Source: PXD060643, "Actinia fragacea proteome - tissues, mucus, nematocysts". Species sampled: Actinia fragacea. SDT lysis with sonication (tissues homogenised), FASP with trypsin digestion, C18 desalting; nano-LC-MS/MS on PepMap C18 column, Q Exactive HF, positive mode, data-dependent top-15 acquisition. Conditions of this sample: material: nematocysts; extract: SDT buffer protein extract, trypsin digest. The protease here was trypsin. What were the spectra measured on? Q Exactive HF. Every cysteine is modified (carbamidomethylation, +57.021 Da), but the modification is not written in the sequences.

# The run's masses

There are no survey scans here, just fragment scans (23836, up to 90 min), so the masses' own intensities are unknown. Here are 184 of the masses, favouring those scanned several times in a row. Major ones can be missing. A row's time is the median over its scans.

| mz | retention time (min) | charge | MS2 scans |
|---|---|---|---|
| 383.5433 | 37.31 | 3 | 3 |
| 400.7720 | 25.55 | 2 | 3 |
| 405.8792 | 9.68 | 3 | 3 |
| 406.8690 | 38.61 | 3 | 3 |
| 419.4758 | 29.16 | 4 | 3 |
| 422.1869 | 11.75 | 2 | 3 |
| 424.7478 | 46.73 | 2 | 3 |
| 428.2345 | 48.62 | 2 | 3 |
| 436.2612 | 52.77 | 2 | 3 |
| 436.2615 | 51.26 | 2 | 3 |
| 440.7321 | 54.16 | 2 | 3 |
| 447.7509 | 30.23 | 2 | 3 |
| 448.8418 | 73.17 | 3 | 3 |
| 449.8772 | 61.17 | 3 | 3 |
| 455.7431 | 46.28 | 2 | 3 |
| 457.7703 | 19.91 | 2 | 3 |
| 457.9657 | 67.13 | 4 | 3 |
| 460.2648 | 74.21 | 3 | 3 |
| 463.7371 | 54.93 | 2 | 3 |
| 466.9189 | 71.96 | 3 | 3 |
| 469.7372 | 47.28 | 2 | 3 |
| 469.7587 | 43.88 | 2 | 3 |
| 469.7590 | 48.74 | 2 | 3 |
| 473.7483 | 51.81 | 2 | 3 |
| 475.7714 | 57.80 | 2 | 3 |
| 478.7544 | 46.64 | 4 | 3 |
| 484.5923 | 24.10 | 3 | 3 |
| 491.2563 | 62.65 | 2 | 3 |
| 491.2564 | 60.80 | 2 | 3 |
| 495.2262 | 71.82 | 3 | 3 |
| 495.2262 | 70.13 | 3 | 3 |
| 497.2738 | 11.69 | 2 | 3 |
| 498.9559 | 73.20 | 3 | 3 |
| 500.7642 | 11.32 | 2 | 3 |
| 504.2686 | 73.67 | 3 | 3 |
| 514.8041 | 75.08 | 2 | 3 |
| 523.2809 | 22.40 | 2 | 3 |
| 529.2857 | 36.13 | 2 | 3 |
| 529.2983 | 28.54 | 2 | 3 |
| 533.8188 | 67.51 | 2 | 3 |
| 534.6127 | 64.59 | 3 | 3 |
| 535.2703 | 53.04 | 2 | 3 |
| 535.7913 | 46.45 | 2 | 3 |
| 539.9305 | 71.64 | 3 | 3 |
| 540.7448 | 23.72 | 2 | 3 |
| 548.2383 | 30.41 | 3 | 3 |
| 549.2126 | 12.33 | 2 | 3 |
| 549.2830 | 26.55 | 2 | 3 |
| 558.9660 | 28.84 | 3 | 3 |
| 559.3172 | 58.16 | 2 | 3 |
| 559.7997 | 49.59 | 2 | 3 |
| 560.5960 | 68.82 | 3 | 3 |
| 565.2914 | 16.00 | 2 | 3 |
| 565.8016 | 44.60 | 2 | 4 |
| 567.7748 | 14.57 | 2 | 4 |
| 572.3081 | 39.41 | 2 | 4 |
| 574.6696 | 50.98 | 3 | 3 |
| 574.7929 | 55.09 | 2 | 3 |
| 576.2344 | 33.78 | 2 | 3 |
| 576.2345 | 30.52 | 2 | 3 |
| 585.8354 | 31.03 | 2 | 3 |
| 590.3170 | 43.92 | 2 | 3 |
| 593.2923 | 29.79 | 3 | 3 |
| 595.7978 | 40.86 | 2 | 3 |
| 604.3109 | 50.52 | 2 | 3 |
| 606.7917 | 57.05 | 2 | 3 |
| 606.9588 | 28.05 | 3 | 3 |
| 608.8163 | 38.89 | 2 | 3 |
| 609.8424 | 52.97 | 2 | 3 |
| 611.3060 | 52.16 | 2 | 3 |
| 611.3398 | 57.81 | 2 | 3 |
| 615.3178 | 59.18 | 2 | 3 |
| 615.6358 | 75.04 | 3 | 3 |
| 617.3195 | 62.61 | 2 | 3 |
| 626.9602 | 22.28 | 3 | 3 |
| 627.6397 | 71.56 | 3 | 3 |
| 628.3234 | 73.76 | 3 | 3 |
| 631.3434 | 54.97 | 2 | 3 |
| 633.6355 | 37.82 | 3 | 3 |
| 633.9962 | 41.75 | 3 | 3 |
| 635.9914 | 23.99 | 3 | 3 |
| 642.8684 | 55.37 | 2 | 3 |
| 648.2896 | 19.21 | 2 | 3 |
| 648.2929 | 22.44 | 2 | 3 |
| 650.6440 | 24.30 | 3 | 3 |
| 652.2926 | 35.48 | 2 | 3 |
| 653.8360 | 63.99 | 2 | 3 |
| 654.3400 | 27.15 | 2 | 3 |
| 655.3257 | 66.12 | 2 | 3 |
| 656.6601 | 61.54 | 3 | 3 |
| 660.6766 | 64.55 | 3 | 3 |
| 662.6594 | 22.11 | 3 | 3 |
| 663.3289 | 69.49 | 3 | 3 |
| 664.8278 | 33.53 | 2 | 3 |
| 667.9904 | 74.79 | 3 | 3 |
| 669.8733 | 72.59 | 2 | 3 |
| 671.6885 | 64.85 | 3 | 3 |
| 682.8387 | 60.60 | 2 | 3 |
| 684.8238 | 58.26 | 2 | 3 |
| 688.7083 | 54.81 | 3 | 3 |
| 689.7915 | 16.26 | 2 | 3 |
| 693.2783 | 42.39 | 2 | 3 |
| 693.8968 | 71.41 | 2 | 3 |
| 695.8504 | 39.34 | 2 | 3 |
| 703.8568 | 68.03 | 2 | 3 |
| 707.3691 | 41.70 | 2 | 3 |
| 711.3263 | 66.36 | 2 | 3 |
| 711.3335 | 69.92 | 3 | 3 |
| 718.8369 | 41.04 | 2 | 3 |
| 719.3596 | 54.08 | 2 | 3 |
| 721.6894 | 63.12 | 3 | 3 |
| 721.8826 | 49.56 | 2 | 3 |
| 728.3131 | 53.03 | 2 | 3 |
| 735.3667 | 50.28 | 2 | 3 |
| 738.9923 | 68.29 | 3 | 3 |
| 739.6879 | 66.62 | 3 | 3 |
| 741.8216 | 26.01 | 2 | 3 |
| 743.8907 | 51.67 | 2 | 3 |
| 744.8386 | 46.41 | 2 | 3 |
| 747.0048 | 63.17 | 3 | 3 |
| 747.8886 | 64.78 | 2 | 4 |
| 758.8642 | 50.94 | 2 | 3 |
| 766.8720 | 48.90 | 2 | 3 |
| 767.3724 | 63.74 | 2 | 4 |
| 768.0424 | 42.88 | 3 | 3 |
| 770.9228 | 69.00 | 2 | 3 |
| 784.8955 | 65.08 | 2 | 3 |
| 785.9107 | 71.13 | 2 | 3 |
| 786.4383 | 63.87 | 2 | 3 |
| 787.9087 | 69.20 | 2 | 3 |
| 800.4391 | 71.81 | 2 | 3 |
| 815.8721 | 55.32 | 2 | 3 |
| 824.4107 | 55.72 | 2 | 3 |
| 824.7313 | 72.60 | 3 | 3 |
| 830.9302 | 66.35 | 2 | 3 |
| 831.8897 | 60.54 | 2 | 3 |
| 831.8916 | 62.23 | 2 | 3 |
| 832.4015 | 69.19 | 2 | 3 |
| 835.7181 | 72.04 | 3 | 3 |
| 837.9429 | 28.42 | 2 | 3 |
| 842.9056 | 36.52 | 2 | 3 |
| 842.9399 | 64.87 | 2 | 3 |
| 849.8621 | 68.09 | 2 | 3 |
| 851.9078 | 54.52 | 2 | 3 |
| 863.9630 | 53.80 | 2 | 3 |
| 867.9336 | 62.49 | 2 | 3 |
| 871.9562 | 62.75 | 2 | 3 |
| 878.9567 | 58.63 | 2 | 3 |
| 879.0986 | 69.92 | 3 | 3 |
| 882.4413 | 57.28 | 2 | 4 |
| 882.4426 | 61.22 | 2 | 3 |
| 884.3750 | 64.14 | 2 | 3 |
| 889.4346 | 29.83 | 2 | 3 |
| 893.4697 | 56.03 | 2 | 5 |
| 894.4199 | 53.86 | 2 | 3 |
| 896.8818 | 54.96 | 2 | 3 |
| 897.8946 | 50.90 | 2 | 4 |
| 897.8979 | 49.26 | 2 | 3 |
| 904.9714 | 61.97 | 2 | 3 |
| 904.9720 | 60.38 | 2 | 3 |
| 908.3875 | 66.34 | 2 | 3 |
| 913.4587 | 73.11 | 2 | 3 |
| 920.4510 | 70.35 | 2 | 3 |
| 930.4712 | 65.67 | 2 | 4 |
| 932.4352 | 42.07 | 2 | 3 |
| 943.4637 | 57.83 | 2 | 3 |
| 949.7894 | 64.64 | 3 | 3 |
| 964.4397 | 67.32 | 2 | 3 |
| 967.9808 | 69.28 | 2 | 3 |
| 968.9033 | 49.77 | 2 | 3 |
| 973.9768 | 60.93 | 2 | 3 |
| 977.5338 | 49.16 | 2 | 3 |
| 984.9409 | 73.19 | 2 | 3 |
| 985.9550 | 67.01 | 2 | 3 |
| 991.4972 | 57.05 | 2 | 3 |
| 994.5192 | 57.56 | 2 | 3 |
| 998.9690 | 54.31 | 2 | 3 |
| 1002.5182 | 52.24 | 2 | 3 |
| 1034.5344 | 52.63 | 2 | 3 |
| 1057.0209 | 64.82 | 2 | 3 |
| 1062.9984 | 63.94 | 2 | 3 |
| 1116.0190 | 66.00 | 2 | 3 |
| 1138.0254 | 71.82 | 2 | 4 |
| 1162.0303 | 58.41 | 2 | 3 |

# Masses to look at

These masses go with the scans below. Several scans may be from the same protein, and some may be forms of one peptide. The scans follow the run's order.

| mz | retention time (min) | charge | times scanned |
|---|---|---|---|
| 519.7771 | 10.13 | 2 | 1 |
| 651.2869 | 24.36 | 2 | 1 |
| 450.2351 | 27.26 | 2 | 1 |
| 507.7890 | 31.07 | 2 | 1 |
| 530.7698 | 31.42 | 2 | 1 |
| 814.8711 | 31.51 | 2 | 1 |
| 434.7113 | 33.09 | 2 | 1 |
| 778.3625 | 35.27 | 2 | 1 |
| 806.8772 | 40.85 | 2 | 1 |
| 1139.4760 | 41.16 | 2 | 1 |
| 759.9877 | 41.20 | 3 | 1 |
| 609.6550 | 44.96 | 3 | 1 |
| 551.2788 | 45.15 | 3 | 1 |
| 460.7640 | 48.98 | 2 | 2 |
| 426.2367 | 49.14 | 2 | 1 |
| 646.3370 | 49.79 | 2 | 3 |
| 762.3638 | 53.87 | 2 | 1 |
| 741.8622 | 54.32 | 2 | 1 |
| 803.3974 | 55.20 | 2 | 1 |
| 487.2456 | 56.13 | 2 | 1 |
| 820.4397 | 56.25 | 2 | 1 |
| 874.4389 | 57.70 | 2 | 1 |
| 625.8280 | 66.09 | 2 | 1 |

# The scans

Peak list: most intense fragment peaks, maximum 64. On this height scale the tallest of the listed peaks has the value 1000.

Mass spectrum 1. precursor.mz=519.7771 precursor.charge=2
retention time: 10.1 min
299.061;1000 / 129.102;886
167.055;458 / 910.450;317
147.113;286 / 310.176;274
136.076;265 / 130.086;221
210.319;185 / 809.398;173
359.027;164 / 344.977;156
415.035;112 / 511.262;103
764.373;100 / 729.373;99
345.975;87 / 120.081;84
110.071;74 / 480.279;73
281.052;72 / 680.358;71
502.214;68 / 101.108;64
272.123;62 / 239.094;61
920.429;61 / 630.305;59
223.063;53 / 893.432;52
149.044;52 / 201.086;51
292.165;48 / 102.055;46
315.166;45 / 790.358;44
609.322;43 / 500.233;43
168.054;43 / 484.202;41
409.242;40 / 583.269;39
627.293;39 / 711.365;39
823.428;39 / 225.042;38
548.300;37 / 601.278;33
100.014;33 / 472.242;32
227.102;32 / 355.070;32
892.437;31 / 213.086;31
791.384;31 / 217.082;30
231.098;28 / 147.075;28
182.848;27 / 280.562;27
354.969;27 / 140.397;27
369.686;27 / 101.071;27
Best hit: KTEAEAVYK (99%)
Explained peaks: 147.113 (y1 +K); 310.176 (y2 +Y); 409.242 (y3 +V); 480.279 (y4 +A); 609.322 (y5 +E); 680.358 (y6 +A); 809.398 (y7 +E); 910.450 (y8 +T); 630.305 (b6); 729.373 (b7 +V); 892.437 (b8 +Y); 129.102 (y1-H2O); 130.086 (y1-NH3); 292.165 (y2-H2O); 791.384 (y7-H2O); 893.432 (y8-NH3); 711.365 (b7-H2O); 101.108 (a1); 511.262 (prec-NH3 2+); 272.123 (internal AEA); 102.055 (immonium E); 136.076 (immonium Y)

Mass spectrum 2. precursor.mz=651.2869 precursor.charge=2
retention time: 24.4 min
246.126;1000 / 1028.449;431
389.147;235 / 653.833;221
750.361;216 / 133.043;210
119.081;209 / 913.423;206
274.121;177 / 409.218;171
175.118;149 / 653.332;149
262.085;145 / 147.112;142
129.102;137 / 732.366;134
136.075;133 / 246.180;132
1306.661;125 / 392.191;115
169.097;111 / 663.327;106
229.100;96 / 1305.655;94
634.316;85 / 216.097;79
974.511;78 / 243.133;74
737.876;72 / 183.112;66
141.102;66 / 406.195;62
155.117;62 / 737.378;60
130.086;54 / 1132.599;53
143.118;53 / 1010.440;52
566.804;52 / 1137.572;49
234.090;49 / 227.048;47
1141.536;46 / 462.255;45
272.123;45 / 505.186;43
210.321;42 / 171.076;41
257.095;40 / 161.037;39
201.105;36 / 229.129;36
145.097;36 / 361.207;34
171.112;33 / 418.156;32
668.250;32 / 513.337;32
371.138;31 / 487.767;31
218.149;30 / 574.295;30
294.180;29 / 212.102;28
Best hit: CLDYSSNTDVK (99%)
Explained peaks: 147.112 (y1 +K); 246.180 (y2 +V); 361.207 (y3 +D); 462.255 (y4 +T); 663.327 (y6 +SN); 750.361 (y7 +S); 913.423 (y8 +Y); 1028.449 (y9 +D); 1141.536 (y10 +L); 274.121 (b2 +CL); 389.147 (b3 +D); 129.102 (y1-H2O); 130.086 (y1-NH3); 1010.440 (y9-H2O); 371.138 (b3-H2O); 133.043 (a1); 246.126 (a2); 216.097 (internal NT); 418.156 (internal SNTD); 136.075 (immonium Y)

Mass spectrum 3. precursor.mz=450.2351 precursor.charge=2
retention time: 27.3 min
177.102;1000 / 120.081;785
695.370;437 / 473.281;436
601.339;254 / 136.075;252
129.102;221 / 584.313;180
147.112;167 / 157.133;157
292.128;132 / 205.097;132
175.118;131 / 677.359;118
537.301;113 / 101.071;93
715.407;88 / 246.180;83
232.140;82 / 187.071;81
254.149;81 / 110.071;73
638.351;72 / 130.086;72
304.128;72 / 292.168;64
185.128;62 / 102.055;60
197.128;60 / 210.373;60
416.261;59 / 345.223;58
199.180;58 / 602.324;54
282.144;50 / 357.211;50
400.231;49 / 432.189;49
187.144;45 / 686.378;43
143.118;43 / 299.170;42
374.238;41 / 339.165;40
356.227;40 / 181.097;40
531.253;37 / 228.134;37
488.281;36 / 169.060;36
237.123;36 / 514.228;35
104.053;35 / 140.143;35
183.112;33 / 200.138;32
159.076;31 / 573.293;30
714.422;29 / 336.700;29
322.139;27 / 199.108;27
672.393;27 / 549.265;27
Best hit: GFGTYQVK (99%)
Explained peaks: 147.112 (y1 +K); 246.180 (y2 +V); 374.238 (y3 +Q); 537.301 (y4 +Y); 638.351 (y5 +T); 695.370 (y6 +G); 205.097 (b2 +GF); 129.102 (y1-H2O); 130.086 (y1-NH3); 356.227 (y3-H2O); 357.211 (y3-NH3); 677.359 (y6-H2O); 177.102 (a2); 159.076 (internal GT); 200.138 (internal QV-CO); 228.134 (internal QV); 292.128 (internal YQ); 304.128 (internal GTY-H2O); 322.139 (internal GTY); 101.071 (immonium Q); 120.081 (immonium F); 136.075 (immonium Y)
Likely co-fragmented peptide: EGIQGALGR [z=2] - 175.118 (y1); 187.071 (b2); 232.140 (y2); 345.223 (y3); 416.261 (y4); 473.281 (y5); 601.339 (y6); 714.422 (y7)

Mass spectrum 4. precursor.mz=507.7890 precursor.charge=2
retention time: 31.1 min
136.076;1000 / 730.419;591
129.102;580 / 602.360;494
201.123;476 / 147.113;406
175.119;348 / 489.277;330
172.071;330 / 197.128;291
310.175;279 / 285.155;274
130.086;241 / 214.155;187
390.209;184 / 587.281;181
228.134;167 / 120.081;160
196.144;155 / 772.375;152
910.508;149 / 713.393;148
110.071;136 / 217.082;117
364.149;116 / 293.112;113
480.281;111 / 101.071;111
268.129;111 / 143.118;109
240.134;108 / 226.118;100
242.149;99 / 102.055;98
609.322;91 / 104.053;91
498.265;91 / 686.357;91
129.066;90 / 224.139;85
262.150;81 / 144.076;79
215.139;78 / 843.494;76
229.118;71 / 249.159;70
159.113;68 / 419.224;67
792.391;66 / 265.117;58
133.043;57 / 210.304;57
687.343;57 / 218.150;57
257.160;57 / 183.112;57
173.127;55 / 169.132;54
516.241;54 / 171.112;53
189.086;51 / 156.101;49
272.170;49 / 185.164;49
Best hit: NGLQLVQSR (99%)
Explained peaks: 175.119 (y1 +R); 262.150 (y2 +S); 390.209 (y3 +Q); 489.277 (y4 +V); 602.360 (y5 +L); 730.419 (y6 +Q); 172.071 (b2 +NG); 285.155 (b3 +L); 713.393 (y6-NH3); 268.129 (b3-NH3); 144.076 (a2); 257.160 (a3); 101.071 (immonium Q)

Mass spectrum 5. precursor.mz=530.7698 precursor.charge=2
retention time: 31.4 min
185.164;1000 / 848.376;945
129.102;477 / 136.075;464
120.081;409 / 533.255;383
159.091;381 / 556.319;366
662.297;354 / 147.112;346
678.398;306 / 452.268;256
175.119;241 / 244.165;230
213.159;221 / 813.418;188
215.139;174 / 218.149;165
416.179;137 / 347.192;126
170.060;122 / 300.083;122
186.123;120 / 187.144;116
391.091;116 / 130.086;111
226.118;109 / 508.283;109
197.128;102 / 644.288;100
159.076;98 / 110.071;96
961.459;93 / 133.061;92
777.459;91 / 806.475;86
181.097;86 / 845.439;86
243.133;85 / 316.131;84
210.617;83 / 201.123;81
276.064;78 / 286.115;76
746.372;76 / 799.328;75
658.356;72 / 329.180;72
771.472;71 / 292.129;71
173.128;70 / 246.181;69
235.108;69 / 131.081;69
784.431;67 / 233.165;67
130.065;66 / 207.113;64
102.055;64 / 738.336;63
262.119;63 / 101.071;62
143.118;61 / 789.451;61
Best hit: VIWEGEEAK (99%)
Explained peaks: 147.112 (y1 +K); 218.149 (y2 +A); 347.192 (y3 +E); 533.255 (y5 +GE); 662.297 (y6 +E); 848.376 (y7 +W); 961.459 (y8 +I); 213.159 (b2 +VI); 129.102 (y1-H2O); 130.086 (y1-NH3); 201.123 (y2-NH3); 329.180 (y3-H2O); 644.288 (y6-H2O); 416.179 (y7-NH3 2+); 185.164 (a2); 316.131 (internal WE); 102.055 (immonium E); 159.091 (immonium W)

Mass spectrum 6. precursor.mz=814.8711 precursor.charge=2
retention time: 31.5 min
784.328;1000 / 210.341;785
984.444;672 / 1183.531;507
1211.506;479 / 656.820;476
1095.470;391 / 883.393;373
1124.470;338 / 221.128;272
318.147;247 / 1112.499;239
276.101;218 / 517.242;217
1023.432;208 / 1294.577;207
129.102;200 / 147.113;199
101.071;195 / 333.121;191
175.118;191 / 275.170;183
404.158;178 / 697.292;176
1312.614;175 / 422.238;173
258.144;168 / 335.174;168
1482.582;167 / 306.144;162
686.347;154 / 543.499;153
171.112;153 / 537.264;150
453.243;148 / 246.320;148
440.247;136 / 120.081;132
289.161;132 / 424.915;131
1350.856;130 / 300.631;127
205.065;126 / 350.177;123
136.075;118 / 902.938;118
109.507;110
Best hit: LGM[+15.9949]QAQTVSCDFQK (99%)
Explained peaks: 147.113 (y1 +K); 275.170 (y2 +Q); 422.238 (y3 +F); 537.264 (y4 +D); 697.292 (y5 +C); 784.328 (y6 +S); 883.393 (y7 +V); 984.444 (y8 +T); 1112.499 (y9 +Q); 1183.531 (y10 +A); 171.112 (b2 +LG); 318.147 (b3 +M[+15.9949]); 517.242 (b5 +QA); 129.102 (y1-H2O); 258.144 (y2-NH3); 1095.470 (y9-NH3); 1294.577 (y11-NH3); 453.243 (b5-CH4SO); 205.065 (internal GM[+15.9949]); 276.101 (internal M[+15.9949]Q); 333.121 (internal GM[+15.9949]Q); 404.158 (internal GM[+15.9949]QA); 101.071 (immonium Q); 120.081 (immonium F)

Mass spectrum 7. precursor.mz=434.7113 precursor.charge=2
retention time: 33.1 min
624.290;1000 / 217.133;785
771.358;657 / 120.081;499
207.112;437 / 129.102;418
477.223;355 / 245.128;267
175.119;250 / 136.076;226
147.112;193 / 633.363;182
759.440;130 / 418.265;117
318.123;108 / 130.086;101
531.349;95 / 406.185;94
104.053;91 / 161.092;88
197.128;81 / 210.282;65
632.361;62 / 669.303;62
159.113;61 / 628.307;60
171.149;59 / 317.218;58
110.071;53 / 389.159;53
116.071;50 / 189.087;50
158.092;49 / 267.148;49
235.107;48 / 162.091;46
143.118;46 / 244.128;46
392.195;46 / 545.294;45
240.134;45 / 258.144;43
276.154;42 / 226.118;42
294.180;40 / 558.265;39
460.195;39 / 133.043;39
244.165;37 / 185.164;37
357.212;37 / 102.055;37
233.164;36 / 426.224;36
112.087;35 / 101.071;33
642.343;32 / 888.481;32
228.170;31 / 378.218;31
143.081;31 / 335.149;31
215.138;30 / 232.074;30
Best hit: PFFAACR (99%)
Explained peaks: 175.119 (y1 +R); 335.149 (y2 +C); 406.185 (y3 +A); 477.223 (y4 +A); 624.290 (y5 +F); 771.358 (y6 +F); 245.128 (b2 +PF); 392.195 (b3 +F); 158.092 (y1-NH3); 318.123 (y2-NH3); 389.159 (y3-NH3); 460.195 (y4-NH3); 217.133 (a2); 143.081 (internal AA); 232.074 (internal AC); 112.087 (immonium R-NH3); 120.081 (immonium F); 133.043 (immonium C(cam))

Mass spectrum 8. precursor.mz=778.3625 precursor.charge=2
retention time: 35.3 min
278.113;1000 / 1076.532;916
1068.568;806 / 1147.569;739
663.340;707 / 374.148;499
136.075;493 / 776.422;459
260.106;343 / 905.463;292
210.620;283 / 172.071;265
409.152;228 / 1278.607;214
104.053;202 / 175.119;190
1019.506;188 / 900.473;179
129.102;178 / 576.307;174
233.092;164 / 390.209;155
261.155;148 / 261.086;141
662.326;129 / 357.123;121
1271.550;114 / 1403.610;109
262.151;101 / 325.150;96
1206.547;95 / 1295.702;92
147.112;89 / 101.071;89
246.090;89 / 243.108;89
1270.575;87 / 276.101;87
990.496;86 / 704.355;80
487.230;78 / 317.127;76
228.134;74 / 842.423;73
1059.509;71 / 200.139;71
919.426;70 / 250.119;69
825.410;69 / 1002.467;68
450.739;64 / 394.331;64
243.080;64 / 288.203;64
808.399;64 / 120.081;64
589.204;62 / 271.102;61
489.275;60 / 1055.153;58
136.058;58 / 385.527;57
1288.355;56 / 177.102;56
Best hit: YNMAGNEISSVQSR (99%)
Explained peaks: 175.119 (y1 +R); 262.151 (y2 +S); 390.209 (y3 +Q); 489.275 (y4 +V); 576.307 (y5 +S); 663.340 (y6 +S); 776.422 (y7 +I); 905.463 (y8 +E); 1019.506 (y9 +N); 1076.532 (y10 +G); 1147.569 (y11 +A); 1278.607 (y12 +M); 278.113 (b2 +YN); 409.152 (b3 +M); 1059.509 (y10-NH3); 260.106 (b2-H2O); 261.086 (b2-NH3); 250.119 (a2); 172.071 (internal GN); 200.139 (internal VQ-CO); 228.134 (internal VQ); 243.108 (internal AGN); 246.090 (internal NM); 317.127 (internal NMA); 374.148 (internal NMAG); 101.071 (immonium Q); 104.053 (immonium M); 136.075 (immonium Y)

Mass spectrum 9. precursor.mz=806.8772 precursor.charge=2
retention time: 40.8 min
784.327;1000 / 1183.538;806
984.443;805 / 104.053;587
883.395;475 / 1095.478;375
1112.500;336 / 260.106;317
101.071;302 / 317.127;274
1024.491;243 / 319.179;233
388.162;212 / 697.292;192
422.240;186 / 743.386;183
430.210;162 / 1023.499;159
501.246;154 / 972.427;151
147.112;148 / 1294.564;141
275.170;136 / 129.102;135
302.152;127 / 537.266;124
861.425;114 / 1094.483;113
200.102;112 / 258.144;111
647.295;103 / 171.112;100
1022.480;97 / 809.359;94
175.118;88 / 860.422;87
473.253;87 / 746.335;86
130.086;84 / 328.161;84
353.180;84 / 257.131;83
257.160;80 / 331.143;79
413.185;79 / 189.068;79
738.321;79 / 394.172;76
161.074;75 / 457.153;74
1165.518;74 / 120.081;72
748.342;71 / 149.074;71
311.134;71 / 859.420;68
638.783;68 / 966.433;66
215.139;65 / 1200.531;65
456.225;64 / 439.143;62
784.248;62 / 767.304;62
Relative to scan 6, this peptide measures about 15.99 Da lighter. Shared peaks include that scan's y3, y4, y5, y6, y7, y8, y9 and y10. Shifted by that mass: that scan's b3 to 302.152, b5 to 501.246.
Best hit: LGMQAQTVSCDFQK (99%)
Explained peaks: 147.112 (y1 +K); 275.170 (y2 +Q); 422.240 (y3 +F); 537.266 (y4 +D); 697.292 (y5 +C); 784.327 (y6 +S); 883.395 (y7 +V); 984.443 (y8 +T); 1112.500 (y9 +Q); 1183.538 (y10 +A); 171.112 (b2 +LG); 302.152 (b3 +M); 430.210 (b4 +Q); 501.246 (b5 +A); 129.102 (y1-H2O); 130.086 (y1-NH3); 257.160 (y2-H2O); 258.144 (y2-NH3); 767.304 (y6-NH3); 966.433 (y8-H2O); 1094.483 (y9-H2O); 1095.478 (y9-NH3); 1165.518 (y10-H2O); 1294.564 (y11-NH3); 647.295 (y11-H2O 2+); 413.185 (b4-NH3); 473.253 (a5); 161.074 (internal GM-CO); 189.068 (internal GM); 200.102 (internal QA); 260.106 (internal MQ); 317.127 (internal GMQ); 328.161 (internal QAQ); 331.143 (internal MQA); 388.162 (internal GMQA); 101.071 (immonium Q); 104.053 (immonium M); 120.081 (immonium F)

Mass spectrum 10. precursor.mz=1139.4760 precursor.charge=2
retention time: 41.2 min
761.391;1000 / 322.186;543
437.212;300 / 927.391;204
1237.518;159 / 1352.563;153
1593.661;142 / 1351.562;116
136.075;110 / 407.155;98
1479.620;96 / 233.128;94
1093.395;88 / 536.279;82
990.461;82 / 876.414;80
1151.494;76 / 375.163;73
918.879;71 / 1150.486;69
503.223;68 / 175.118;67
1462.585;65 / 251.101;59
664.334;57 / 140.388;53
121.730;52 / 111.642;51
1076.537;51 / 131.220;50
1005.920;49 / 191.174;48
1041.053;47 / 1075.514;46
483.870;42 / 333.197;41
Best hit: YSSSPYNQNSCNDPQVDFR (99%)
Explained peaks: 175.118 (y1 +R); 322.186 (y2 +F); 437.212 (y3 +D); 536.279 (y4 +V); 664.334 (y5 +Q); 761.391 (y6 +P); 876.414 (y7 +D); 990.461 (y8 +N); 1150.486 (y9 +C); 1237.518 (y10 +S); 1351.562 (y11 +N); 1479.620 (y12 +Q); 1593.661 (y13 +N); 251.101 (b2 +YS); 1462.585 (y12-NH3); 918.879 (y15-NH3 2+); 1005.920 (y17-NH3 2+); 407.155 (b4-H2O); 375.163 (internal PYN); 503.223 (internal PYNQ); 136.075 (immonium Y); 1151.494 (y9 13C); 1352.563 (y11 13C)

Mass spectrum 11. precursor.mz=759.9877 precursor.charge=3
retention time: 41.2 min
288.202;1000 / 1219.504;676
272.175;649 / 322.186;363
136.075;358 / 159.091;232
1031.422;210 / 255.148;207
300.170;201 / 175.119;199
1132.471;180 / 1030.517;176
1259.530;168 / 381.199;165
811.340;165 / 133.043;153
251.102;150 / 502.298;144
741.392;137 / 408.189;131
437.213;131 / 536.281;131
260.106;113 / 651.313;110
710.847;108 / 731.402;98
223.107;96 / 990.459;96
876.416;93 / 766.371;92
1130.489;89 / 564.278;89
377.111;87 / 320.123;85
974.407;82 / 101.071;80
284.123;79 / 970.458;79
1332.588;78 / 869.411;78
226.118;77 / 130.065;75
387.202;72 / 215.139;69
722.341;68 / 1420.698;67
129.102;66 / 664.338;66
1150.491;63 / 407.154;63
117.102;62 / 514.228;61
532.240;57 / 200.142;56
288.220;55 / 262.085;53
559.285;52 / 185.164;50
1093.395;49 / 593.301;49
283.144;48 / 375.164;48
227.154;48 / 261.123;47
Same neutral mass as scan 10, at another charge and at about the same time. Recurring here: that scan's y1, y2, y3, y4, y5, y7, y8 and y9.
Best hit: YSSSPYNQNSCNDPQVDFR (99%)
Explained peaks: 175.119 (y1 +R); 322.186 (y2 +F); 437.213 (y3 +D); 536.281 (y4 +V); 664.338 (y5 +Q); 381.199 (y6 2+ +P); 876.416 (y7 +D); 990.459 (y8 +N); 1150.491 (y9 +C); 251.102 (b2 +YS); 1132.471 (y9-H2O); 1219.504 (y10-H2O); 320.123 (b3-H2O); 407.154 (b4-H2O); 223.107 (a2); 375.164 (internal PYN); 101.071 (immonium Q); 133.043 (immonium C(cam)); 136.075 (immonium Y)

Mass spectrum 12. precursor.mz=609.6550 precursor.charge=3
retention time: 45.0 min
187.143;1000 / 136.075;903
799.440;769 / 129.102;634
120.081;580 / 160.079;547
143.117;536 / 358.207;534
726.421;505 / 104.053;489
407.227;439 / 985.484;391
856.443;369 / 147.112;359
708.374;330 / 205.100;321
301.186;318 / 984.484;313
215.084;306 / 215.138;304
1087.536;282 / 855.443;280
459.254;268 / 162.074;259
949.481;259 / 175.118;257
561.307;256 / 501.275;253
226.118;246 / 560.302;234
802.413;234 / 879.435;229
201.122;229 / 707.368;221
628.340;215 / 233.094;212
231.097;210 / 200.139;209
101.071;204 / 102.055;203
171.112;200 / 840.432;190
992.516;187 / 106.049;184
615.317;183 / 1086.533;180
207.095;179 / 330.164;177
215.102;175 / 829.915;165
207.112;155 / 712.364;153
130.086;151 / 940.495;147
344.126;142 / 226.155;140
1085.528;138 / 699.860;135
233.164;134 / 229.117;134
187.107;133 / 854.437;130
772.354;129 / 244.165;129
Best hit: TIDVIDIESDPKPQTR (90%)
Explained peaks: 175.118 (y1 +R); 501.275 (y4 +PQT); 726.421 (y6 +PK); 699.860 (y12 2+); 215.138 (b2 +TI); 330.164 (b3 +D); 712.364 (b13 2+); 854.437 (y15-H2O 2+); 187.143 (a2); 101.071 (immonium Q); 102.055 (immonium E)
Likely co-fragmented peptide: MTEFFTTGPGK [z=2] - 147.112 (y1); 233.094 (b2); 301.186 (y3); 358.207 (y4); 459.254 (y5); 560.302 (y6); 707.368 (y7)

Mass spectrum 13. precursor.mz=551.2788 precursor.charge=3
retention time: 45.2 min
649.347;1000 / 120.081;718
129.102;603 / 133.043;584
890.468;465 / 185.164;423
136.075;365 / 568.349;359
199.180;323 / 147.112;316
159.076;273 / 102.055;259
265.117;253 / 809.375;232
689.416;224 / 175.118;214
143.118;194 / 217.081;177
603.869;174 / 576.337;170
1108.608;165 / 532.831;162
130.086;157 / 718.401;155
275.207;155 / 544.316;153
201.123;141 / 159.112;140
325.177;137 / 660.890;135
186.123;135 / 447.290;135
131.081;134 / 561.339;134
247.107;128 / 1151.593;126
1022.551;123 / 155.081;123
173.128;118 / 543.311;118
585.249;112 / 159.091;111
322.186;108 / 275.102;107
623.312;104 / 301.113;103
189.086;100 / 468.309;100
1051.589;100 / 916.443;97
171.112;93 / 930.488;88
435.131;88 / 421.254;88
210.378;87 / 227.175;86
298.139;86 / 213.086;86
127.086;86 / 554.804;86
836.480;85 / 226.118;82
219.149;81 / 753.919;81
Best hit: TGENVEDAFLETAKK (99%)
Explained peaks: 147.112 (y1 +K); 275.207 (y2 +K); 447.290 (y4 +TA); 576.337 (y5 +E); 689.416 (y6 +L); 836.480 (y7 +F); 1022.551 (y9 +DA); 1151.593 (y10 +E); 159.076 (b2 +TG); 129.102 (y1-H2O); 130.086 (y1-NH3); 131.081 (a2); 301.113 (internal GEN); 102.055 (immonium E); 120.081 (immonium F)

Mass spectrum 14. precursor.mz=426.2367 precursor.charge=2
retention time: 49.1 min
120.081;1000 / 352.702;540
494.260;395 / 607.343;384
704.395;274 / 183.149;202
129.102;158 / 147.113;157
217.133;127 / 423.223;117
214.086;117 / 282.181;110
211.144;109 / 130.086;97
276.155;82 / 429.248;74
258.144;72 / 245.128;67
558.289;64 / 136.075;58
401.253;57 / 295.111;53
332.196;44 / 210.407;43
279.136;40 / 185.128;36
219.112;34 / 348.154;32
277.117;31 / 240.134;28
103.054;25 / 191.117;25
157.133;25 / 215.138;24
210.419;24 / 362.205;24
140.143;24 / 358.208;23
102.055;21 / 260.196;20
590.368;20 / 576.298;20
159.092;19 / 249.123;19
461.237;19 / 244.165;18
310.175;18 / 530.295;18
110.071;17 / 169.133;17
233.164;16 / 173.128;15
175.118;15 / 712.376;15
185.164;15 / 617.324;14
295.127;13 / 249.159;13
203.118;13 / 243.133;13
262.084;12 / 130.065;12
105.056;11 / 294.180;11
Best hit: FPLM[+15.9949]SLK (60%); else another sequence or form (40%)
Explained peaks: 147.113 (y1 +K); 260.196 (y2 +L); 494.260 (y4 +M[+15.9949]S); 607.343 (y5 +L); 704.395 (y6 +P); 352.702 (y6 2+); 245.128 (b2 +FP); 358.208 (b3 +L); 129.102 (y1-H2O); 130.086 (y1-NH3); 217.133 (a2); 183.149 (internal PL-CO); 211.144 (internal PL); 348.154 (internal LM[+15.9949]S); 461.237 (internal LM[+15.9949]SL); 558.289 (internal PLM[+15.9949]SL); 120.081 (immonium F)

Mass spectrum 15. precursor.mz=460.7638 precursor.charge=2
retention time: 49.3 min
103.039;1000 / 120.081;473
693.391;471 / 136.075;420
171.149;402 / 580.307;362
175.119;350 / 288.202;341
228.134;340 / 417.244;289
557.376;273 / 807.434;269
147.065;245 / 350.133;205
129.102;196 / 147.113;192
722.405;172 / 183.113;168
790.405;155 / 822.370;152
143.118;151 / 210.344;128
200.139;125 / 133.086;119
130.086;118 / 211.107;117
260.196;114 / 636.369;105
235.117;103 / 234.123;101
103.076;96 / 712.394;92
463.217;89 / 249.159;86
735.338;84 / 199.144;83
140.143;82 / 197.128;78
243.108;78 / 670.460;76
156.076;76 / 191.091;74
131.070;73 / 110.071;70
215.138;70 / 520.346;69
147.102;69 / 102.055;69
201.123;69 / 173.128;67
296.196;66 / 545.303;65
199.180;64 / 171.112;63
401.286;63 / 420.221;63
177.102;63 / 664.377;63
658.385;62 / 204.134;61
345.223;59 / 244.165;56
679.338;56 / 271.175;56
Best hit: LNLYELR (99%)
Explained peaks: 175.119 (y1 +R); 288.202 (y2 +L); 417.244 (y3 +E); 580.307 (y4 +Y); 693.391 (y5 +L); 807.434 (y6 +N); 228.134 (b2 +LN); 271.175 (y2-NH3); 790.405 (y6-NH3); 211.107 (b2-NH3); 200.139 (a2); 102.055 (immonium E); 136.075 (immonium Y)

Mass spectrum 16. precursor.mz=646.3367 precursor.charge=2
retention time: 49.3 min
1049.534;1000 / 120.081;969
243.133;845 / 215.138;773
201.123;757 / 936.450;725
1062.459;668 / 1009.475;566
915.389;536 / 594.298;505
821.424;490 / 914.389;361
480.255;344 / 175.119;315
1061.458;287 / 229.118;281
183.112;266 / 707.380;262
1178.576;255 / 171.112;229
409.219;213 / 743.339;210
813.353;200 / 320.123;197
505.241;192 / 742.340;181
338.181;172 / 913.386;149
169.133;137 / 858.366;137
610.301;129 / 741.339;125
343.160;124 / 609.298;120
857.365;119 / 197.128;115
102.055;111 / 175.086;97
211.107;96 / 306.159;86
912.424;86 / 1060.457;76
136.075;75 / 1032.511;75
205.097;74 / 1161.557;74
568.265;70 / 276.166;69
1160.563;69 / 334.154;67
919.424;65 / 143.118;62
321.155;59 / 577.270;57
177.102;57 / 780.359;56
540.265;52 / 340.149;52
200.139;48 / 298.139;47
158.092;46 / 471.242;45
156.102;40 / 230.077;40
Best hit: ELIRMVNCTR (50%); else LEIRMVNCTR (10%); else another sequence or form (40%)
Two adjacent residues could be the other way round.
Explained peaks, assuming the first: 175.119 (y1 +R); 276.166 (y2 +T); 936.450 (y7); 1049.534 (y8 +I); 243.133 (b2 +EL); 158.092 (y1-NH3); 919.424 (y7-NH3); 1032.511 (y8-NH3); 102.055 (a1); 215.138 (a2)

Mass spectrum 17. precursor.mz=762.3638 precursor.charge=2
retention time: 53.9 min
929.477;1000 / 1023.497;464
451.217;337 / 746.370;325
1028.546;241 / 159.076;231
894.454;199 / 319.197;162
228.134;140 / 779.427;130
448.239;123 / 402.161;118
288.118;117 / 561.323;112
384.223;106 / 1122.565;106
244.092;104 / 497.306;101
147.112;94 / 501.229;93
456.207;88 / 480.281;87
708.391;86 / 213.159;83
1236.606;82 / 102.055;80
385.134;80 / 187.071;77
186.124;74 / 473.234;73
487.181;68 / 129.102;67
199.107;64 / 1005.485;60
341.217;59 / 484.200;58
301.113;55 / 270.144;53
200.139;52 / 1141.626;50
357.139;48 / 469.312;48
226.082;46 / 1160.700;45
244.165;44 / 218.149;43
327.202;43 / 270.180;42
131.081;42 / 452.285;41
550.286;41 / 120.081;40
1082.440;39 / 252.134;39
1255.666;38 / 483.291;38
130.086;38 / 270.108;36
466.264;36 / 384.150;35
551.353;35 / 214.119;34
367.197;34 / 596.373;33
Against scan 13, the neutral mass is about 128.10 Da lighter. Shared peaks include scan 13's b2 and y1. Moved by the same mass: scan 13's y4 to 319.197 (y3 here), y5 to 448.239 (y4 here), y6 to 561.323 (y5 here), y7 to 708.391 (y6 here), y9 to 894.454 (y8 here).
Best hit: TGENVEDAFLETAK (99%)
Explained peaks: 147.112 (y1 +K); 218.149 (y2 +A); 319.197 (y3 +T); 448.239 (y4 +E); 561.323 (y5 +L); 708.391 (y6 +F); 779.427 (y7 +A); 894.454 (y8 +D); 1023.497 (y9 +E); 1122.565 (y10 +V); 1236.606 (y11 +N); 159.076 (b2 +TG); 288.118 (b3 +E); 402.161 (b4 +N); 501.229 (b5 +V); 129.102 (y1-H2O); 130.086 (y1-NH3); 200.139 (y2-H2O); 1005.485 (y9-H2O); 270.108 (b3-H2O); 384.150 (b4-H2O); 385.134 (b4-NH3); 484.200 (b5-NH3); 131.081 (a2); 473.234 (a5); 301.113 (internal GEN); 102.055 (immonium E); 120.081 (immonium F)
Likely co-fragmented peptide: GVINIVPGSGSVVGNR [z=2] - 270.180 (b3); 384.223 (b4); 497.306 (b5); 596.373 (b6); 929.477 (y10); 1028.546 (y11); 1141.626 (y12); 1255.666 (y13)

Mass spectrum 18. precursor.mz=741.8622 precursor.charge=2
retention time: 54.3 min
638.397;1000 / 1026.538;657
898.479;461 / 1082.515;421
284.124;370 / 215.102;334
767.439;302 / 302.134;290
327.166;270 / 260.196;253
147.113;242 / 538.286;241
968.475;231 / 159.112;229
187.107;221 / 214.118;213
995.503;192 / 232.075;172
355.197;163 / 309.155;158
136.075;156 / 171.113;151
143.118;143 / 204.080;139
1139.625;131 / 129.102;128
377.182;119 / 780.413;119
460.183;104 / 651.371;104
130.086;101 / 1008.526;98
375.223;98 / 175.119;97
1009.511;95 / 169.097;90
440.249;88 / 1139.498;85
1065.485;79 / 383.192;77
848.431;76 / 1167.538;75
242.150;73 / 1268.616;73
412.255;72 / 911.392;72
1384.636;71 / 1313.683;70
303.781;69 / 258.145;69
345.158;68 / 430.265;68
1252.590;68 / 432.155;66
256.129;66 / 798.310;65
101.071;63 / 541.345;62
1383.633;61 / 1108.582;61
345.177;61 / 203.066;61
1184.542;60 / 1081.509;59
Best hit: VDSVNGMEIYDIK (99%)
Explained peaks: 147.113 (y1 +K); 260.196 (y2 +I); 375.223 (y3 +D); 538.286 (y4 +Y); 651.371 (y5 +I); 780.413 (y6 +E); 968.475 (y8 +GM); 1082.515 (y9 +N); 1268.616 (y11 +SV); 1383.633 (y12 +D); 215.102 (b2 +VD); 302.134 (b3 +S); 129.102 (y1-H2O); 130.086 (y1-NH3); 1065.485 (y9-NH3); 284.124 (b3-H2O); 383.192 (b4-H2O); 187.107 (a2); 432.155 (internal NGME); 136.075 (immonium Y); 1384.636 (y12 13C)
Likely co-fragmented peptide: GLSSIQMEPGPVIR [z=2] - 171.113 (b2); 175.119 (y1); 258.145 (b3); 345.177 (b4); 541.345 (y5); 638.397 (y6); 767.439 (y7); 898.479 (y8); 1026.538 (y9); 1139.625 (y10); 1313.683 (y12)

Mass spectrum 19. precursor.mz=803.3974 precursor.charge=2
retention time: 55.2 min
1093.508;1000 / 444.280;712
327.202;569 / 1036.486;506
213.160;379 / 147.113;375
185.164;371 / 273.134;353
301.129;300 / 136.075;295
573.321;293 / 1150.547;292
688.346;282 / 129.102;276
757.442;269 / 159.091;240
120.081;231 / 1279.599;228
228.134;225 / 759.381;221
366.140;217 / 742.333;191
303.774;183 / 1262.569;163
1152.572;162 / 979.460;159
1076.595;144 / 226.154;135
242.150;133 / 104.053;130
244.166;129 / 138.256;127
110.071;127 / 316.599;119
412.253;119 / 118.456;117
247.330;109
Best hit: VLNWGGGYADEPLSK (99%)
Explained peaks: 147.113 (y1 +K); 444.280 (y4 +PLS); 573.321 (y5 +E); 688.346 (y6 +D); 759.381 (y7 +A); 979.460 (y9 +GY); 1036.486 (y10 +G); 1093.508 (y11 +G); 1279.599 (y12 +W); 213.160 (b2 +VL); 327.202 (b3 +N); 129.102 (y1-H2O); 1262.569 (y12-NH3); 185.164 (a2); 228.134 (internal LN); 273.134 (internal NW-CO); 301.129 (internal NW); 136.075 (immonium Y); 159.091 (immonium W)

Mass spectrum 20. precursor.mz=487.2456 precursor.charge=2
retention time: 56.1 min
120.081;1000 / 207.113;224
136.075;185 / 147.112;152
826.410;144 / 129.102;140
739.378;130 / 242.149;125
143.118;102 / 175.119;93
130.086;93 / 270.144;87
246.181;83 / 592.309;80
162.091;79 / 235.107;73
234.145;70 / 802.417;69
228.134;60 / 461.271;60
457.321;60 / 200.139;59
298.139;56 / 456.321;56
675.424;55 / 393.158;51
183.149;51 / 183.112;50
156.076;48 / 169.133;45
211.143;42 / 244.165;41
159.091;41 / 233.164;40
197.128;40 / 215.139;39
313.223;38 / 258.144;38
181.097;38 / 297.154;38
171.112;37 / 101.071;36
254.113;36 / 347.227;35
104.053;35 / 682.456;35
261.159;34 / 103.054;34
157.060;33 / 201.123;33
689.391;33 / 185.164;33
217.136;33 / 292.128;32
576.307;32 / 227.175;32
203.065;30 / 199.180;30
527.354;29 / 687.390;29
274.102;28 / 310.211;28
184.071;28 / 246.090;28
Best hit: FSFMNLSK (99%)
Explained peaks: 147.112 (y1 +K); 234.145 (y2 +S); 347.227 (y3 +L); 461.271 (y4 +N); 592.309 (y5 +M); 739.378 (y6 +F); 826.410 (y7 +S); 235.107 (b2 +FS); 129.102 (y1-H2O); 130.086 (y1-NH3); 207.113 (a2); 183.112 (internal LS-H2O); 200.139 (internal NL-CO); 201.123 (internal LS); 228.134 (internal NL); 246.090 (internal MN); 393.158 (internal FMN); 104.053 (immonium M); 120.081 (immonium F)

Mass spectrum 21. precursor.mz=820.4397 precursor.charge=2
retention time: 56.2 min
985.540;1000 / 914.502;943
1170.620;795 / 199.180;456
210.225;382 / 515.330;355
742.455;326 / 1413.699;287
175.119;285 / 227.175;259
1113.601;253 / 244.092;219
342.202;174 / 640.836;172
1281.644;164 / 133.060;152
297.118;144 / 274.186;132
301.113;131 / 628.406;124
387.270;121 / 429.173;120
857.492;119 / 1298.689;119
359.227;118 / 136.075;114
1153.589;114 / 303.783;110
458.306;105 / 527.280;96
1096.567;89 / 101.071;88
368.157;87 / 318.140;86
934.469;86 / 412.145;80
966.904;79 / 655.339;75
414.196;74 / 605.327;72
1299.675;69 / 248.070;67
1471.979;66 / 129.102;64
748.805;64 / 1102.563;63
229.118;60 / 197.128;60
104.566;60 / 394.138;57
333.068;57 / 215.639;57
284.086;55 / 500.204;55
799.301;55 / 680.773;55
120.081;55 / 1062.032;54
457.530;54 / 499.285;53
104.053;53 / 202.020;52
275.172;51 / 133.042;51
Best hit: LLDQGQAGDNLGALVR (99%)
Explained peaks: 175.119 (y1 +R); 274.186 (y2 +V); 387.270 (y3 +L); 458.306 (y4 +A); 515.330 (y5 +G); 742.455 (y7 +NL); 914.502 (y9 +GD); 985.540 (y10 +A); 1113.601 (y11 +Q); 1170.620 (y12 +G); 1298.689 (y13 +Q); 1413.699 (y14 +D); 227.175 (b2 +LL); 342.202 (b3 +D); 527.280 (b5 +QG); 655.339 (b6 +Q); 1096.567 (y11-NH3); 1153.589 (y12-NH3); 1281.644 (y13-NH3); 640.836 (y13-H2O 2+); 199.180 (a2); 499.285 (a5); 229.118 (internal LD); 244.092 (internal DQ); 301.113 (internal DQG); 414.196 (internal LDQG); 429.173 (internal DQGQ); 101.071 (immonium Q)

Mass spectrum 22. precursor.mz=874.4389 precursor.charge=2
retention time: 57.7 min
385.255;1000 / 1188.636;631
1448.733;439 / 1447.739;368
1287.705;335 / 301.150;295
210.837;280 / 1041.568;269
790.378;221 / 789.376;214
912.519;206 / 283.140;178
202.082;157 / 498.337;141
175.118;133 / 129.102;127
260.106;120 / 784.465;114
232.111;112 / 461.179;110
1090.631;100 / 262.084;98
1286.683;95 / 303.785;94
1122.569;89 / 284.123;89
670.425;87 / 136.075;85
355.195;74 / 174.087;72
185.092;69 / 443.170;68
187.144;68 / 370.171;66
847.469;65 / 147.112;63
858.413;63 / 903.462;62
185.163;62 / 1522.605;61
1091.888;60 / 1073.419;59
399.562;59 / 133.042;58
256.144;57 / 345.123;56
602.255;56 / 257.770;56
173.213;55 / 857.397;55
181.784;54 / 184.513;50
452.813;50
Best hit: NSVCVFEQNTAIPLR (90%)
Explained peaks: 175.118 (y1 +R); 385.255 (y3 +PL); 498.337 (y4 +I); 670.425 (y6 +TA); 784.465 (y7 +N); 912.519 (y8 +Q); 1041.568 (y9 +E); 1188.636 (y10 +F); 1287.705 (y11 +V); 1447.739 (y12 +C); 202.082 (b2 +NS); 301.150 (b3 +V); 461.179 (b4 +C); 283.140 (b3-H2O); 284.123 (b3-NH3); 443.170 (b4-H2O); 174.087 (a2); 232.111 (internal VC-CO); 260.106 (internal VC); 133.042 (immonium C(cam)); 1448.733 (y12 13C)

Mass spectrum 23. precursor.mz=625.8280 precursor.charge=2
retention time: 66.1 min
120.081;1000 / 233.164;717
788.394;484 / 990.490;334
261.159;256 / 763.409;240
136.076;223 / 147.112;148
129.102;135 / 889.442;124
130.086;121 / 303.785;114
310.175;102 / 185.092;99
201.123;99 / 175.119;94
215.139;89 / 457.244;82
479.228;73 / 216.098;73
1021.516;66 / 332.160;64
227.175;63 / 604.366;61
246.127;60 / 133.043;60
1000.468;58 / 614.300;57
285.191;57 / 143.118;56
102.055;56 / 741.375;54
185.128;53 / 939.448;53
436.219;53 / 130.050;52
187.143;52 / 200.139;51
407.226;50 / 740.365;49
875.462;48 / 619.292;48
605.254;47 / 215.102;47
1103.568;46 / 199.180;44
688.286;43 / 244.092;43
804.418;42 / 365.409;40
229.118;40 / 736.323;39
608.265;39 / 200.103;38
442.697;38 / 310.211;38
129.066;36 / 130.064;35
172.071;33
Best hit: FLTTPSFFYK (99%)
Explained peaks: 147.112 (y1 +K); 310.175 (y2 +Y); 457.244 (y3 +F); 788.394 (y6 +PSF); 889.442 (y7 +T); 990.490 (y8 +T); 1103.568 (y9 +L); 261.159 (b2 +FL); 129.102 (y1-H2O); 130.086 (y1-NH3); 436.219 (y7-H2O 2+); 233.164 (a2); 185.092 (internal PS); 187.143 (internal LT-CO); 215.139 (internal LT); 332.160 (internal PSF); 479.228 (internal PSFF); 120.081 (immonium F); 136.076 (immonium Y)

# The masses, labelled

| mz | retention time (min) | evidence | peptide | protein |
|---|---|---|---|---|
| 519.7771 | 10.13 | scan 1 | KTEAEAVYK | Amine oxidase (A0A6P8J5B0) |
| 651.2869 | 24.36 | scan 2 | CLDYSSNTDVK | Uncharacterized protein LOC116289304 (A0A6P8H6N1) |
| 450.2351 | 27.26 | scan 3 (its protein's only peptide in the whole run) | GFGTYQVK | Uncharacterized protein LOC116300112 (A0A6P8IEU1) (rests on one peptide) |
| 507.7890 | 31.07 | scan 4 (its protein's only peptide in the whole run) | NGLQLVQSR | Glutathione S-transferase-like (A0A6P8HP51) (rests on one peptide) |
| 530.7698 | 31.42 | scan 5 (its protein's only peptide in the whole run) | VIWEGEEAK | Androgen-induced gene 1 protein-like isoform X1 (A0A6P8H942) (rests on one peptide) |
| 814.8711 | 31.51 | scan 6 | LGM[+15.9949]QAQTVSCDFQK | Proteasome subunit beta (A0A6P8HVM2) |
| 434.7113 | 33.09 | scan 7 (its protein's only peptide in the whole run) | PFFAACR | Uncharacterized protein LOC116287481 (A0A6P8H335) (rests on one peptide) |
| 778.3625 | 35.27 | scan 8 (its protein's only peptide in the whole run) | YNMAGNEISSVQSR | RNA helicase (A0A6P8ITD3) (rests on one peptide) |
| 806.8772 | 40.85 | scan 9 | LGMQAQTVSCDFQK | Proteasome subunit beta (A0A6P8HVM2) |
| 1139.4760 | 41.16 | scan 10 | YSSSPYNQNSCNDPQVDFR | Amine oxidase (A0A6P8J5B0) |
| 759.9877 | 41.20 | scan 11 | YSSSPYNQNSCNDPQVDFR | Amine oxidase (A0A6P8J5B0) |
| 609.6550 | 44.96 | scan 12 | TIDVIDIESDPKPQTR | Antho-RFamide neuropeptides type 2-like isoform X1 (A0A6P8I4A8) |
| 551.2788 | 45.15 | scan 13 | TGENVEDAFLETAKK | Ras-related protein Rab-14 (A0A6P8ISB9) |
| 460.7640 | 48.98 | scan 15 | LNLYELR | Proteasome subunit beta (A0A6P8HVM2) |
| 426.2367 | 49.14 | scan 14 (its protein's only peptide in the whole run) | FPLM[+15.9949]SLK (uncertain) | BTB/POZ domain-containing protein 6-B-like (A0A6P8JFQ8), if the peptide is right (rests on one peptide) |
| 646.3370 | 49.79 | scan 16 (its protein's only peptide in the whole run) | ELIRMVNCTR (uncertain) | Carboxylic ester hydrolase (A0A6P8HF21), if the peptide is right (rests on one peptide) |
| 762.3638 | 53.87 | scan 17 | TGENVEDAFLETAK | Ras-related protein Rab-14 (A0A6P8ISB9) |
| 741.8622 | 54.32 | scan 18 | VDSVNGMEIYDIK | Amine oxidase (A0A6P8J5B0) |
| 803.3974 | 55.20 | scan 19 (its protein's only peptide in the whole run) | VLNWGGGYADEPLSK | Diacylglycerol kinase (A0A6P8HRS5) (rests on one peptide) |
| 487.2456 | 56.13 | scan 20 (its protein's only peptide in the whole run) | FSFMNLSK | Integrin-linked protein kinase-like (A0A6P8I3Q5) (rests on one peptide) |
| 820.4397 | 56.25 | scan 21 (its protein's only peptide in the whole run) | LLDQGQAGDNLGALVR | Elongation factor Tu (A0A6P8JA76) (rests on one peptide) |
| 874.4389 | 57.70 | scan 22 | NSVCVFEQNTAIPLR | Amine oxidase (A0A6P8J5B0) |
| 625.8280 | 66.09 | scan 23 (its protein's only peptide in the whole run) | FLTTPSFFYK | Derlin (A0A6P8HMZ1) (rests on one peptide) |

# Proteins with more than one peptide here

- Scans 1, 10, 11, 18 and 22: 4 peptides of Amine oxidase (LOC116308551, A0A6P8J5B0, Actinia tenebrosa). These scans cover residues 378-390, 464-478, 610-618 and 684-702 of its 801 residues.
- Scans 6, 9 and 15: 2 peptides of Proteasome subunit beta (LOC116295665, A0A6P8HVM2, Actinia tenebrosa). These scans cover residues 28-41 and 71-77 of its 205 residues.
- Scans 13 and 17: 2 peptides of Ras-related protein Rab-14 (LOC116303766, A0A6P8ISB9, Actinia tenebrosa). These scans cover residues 158-172 of its 217 residues.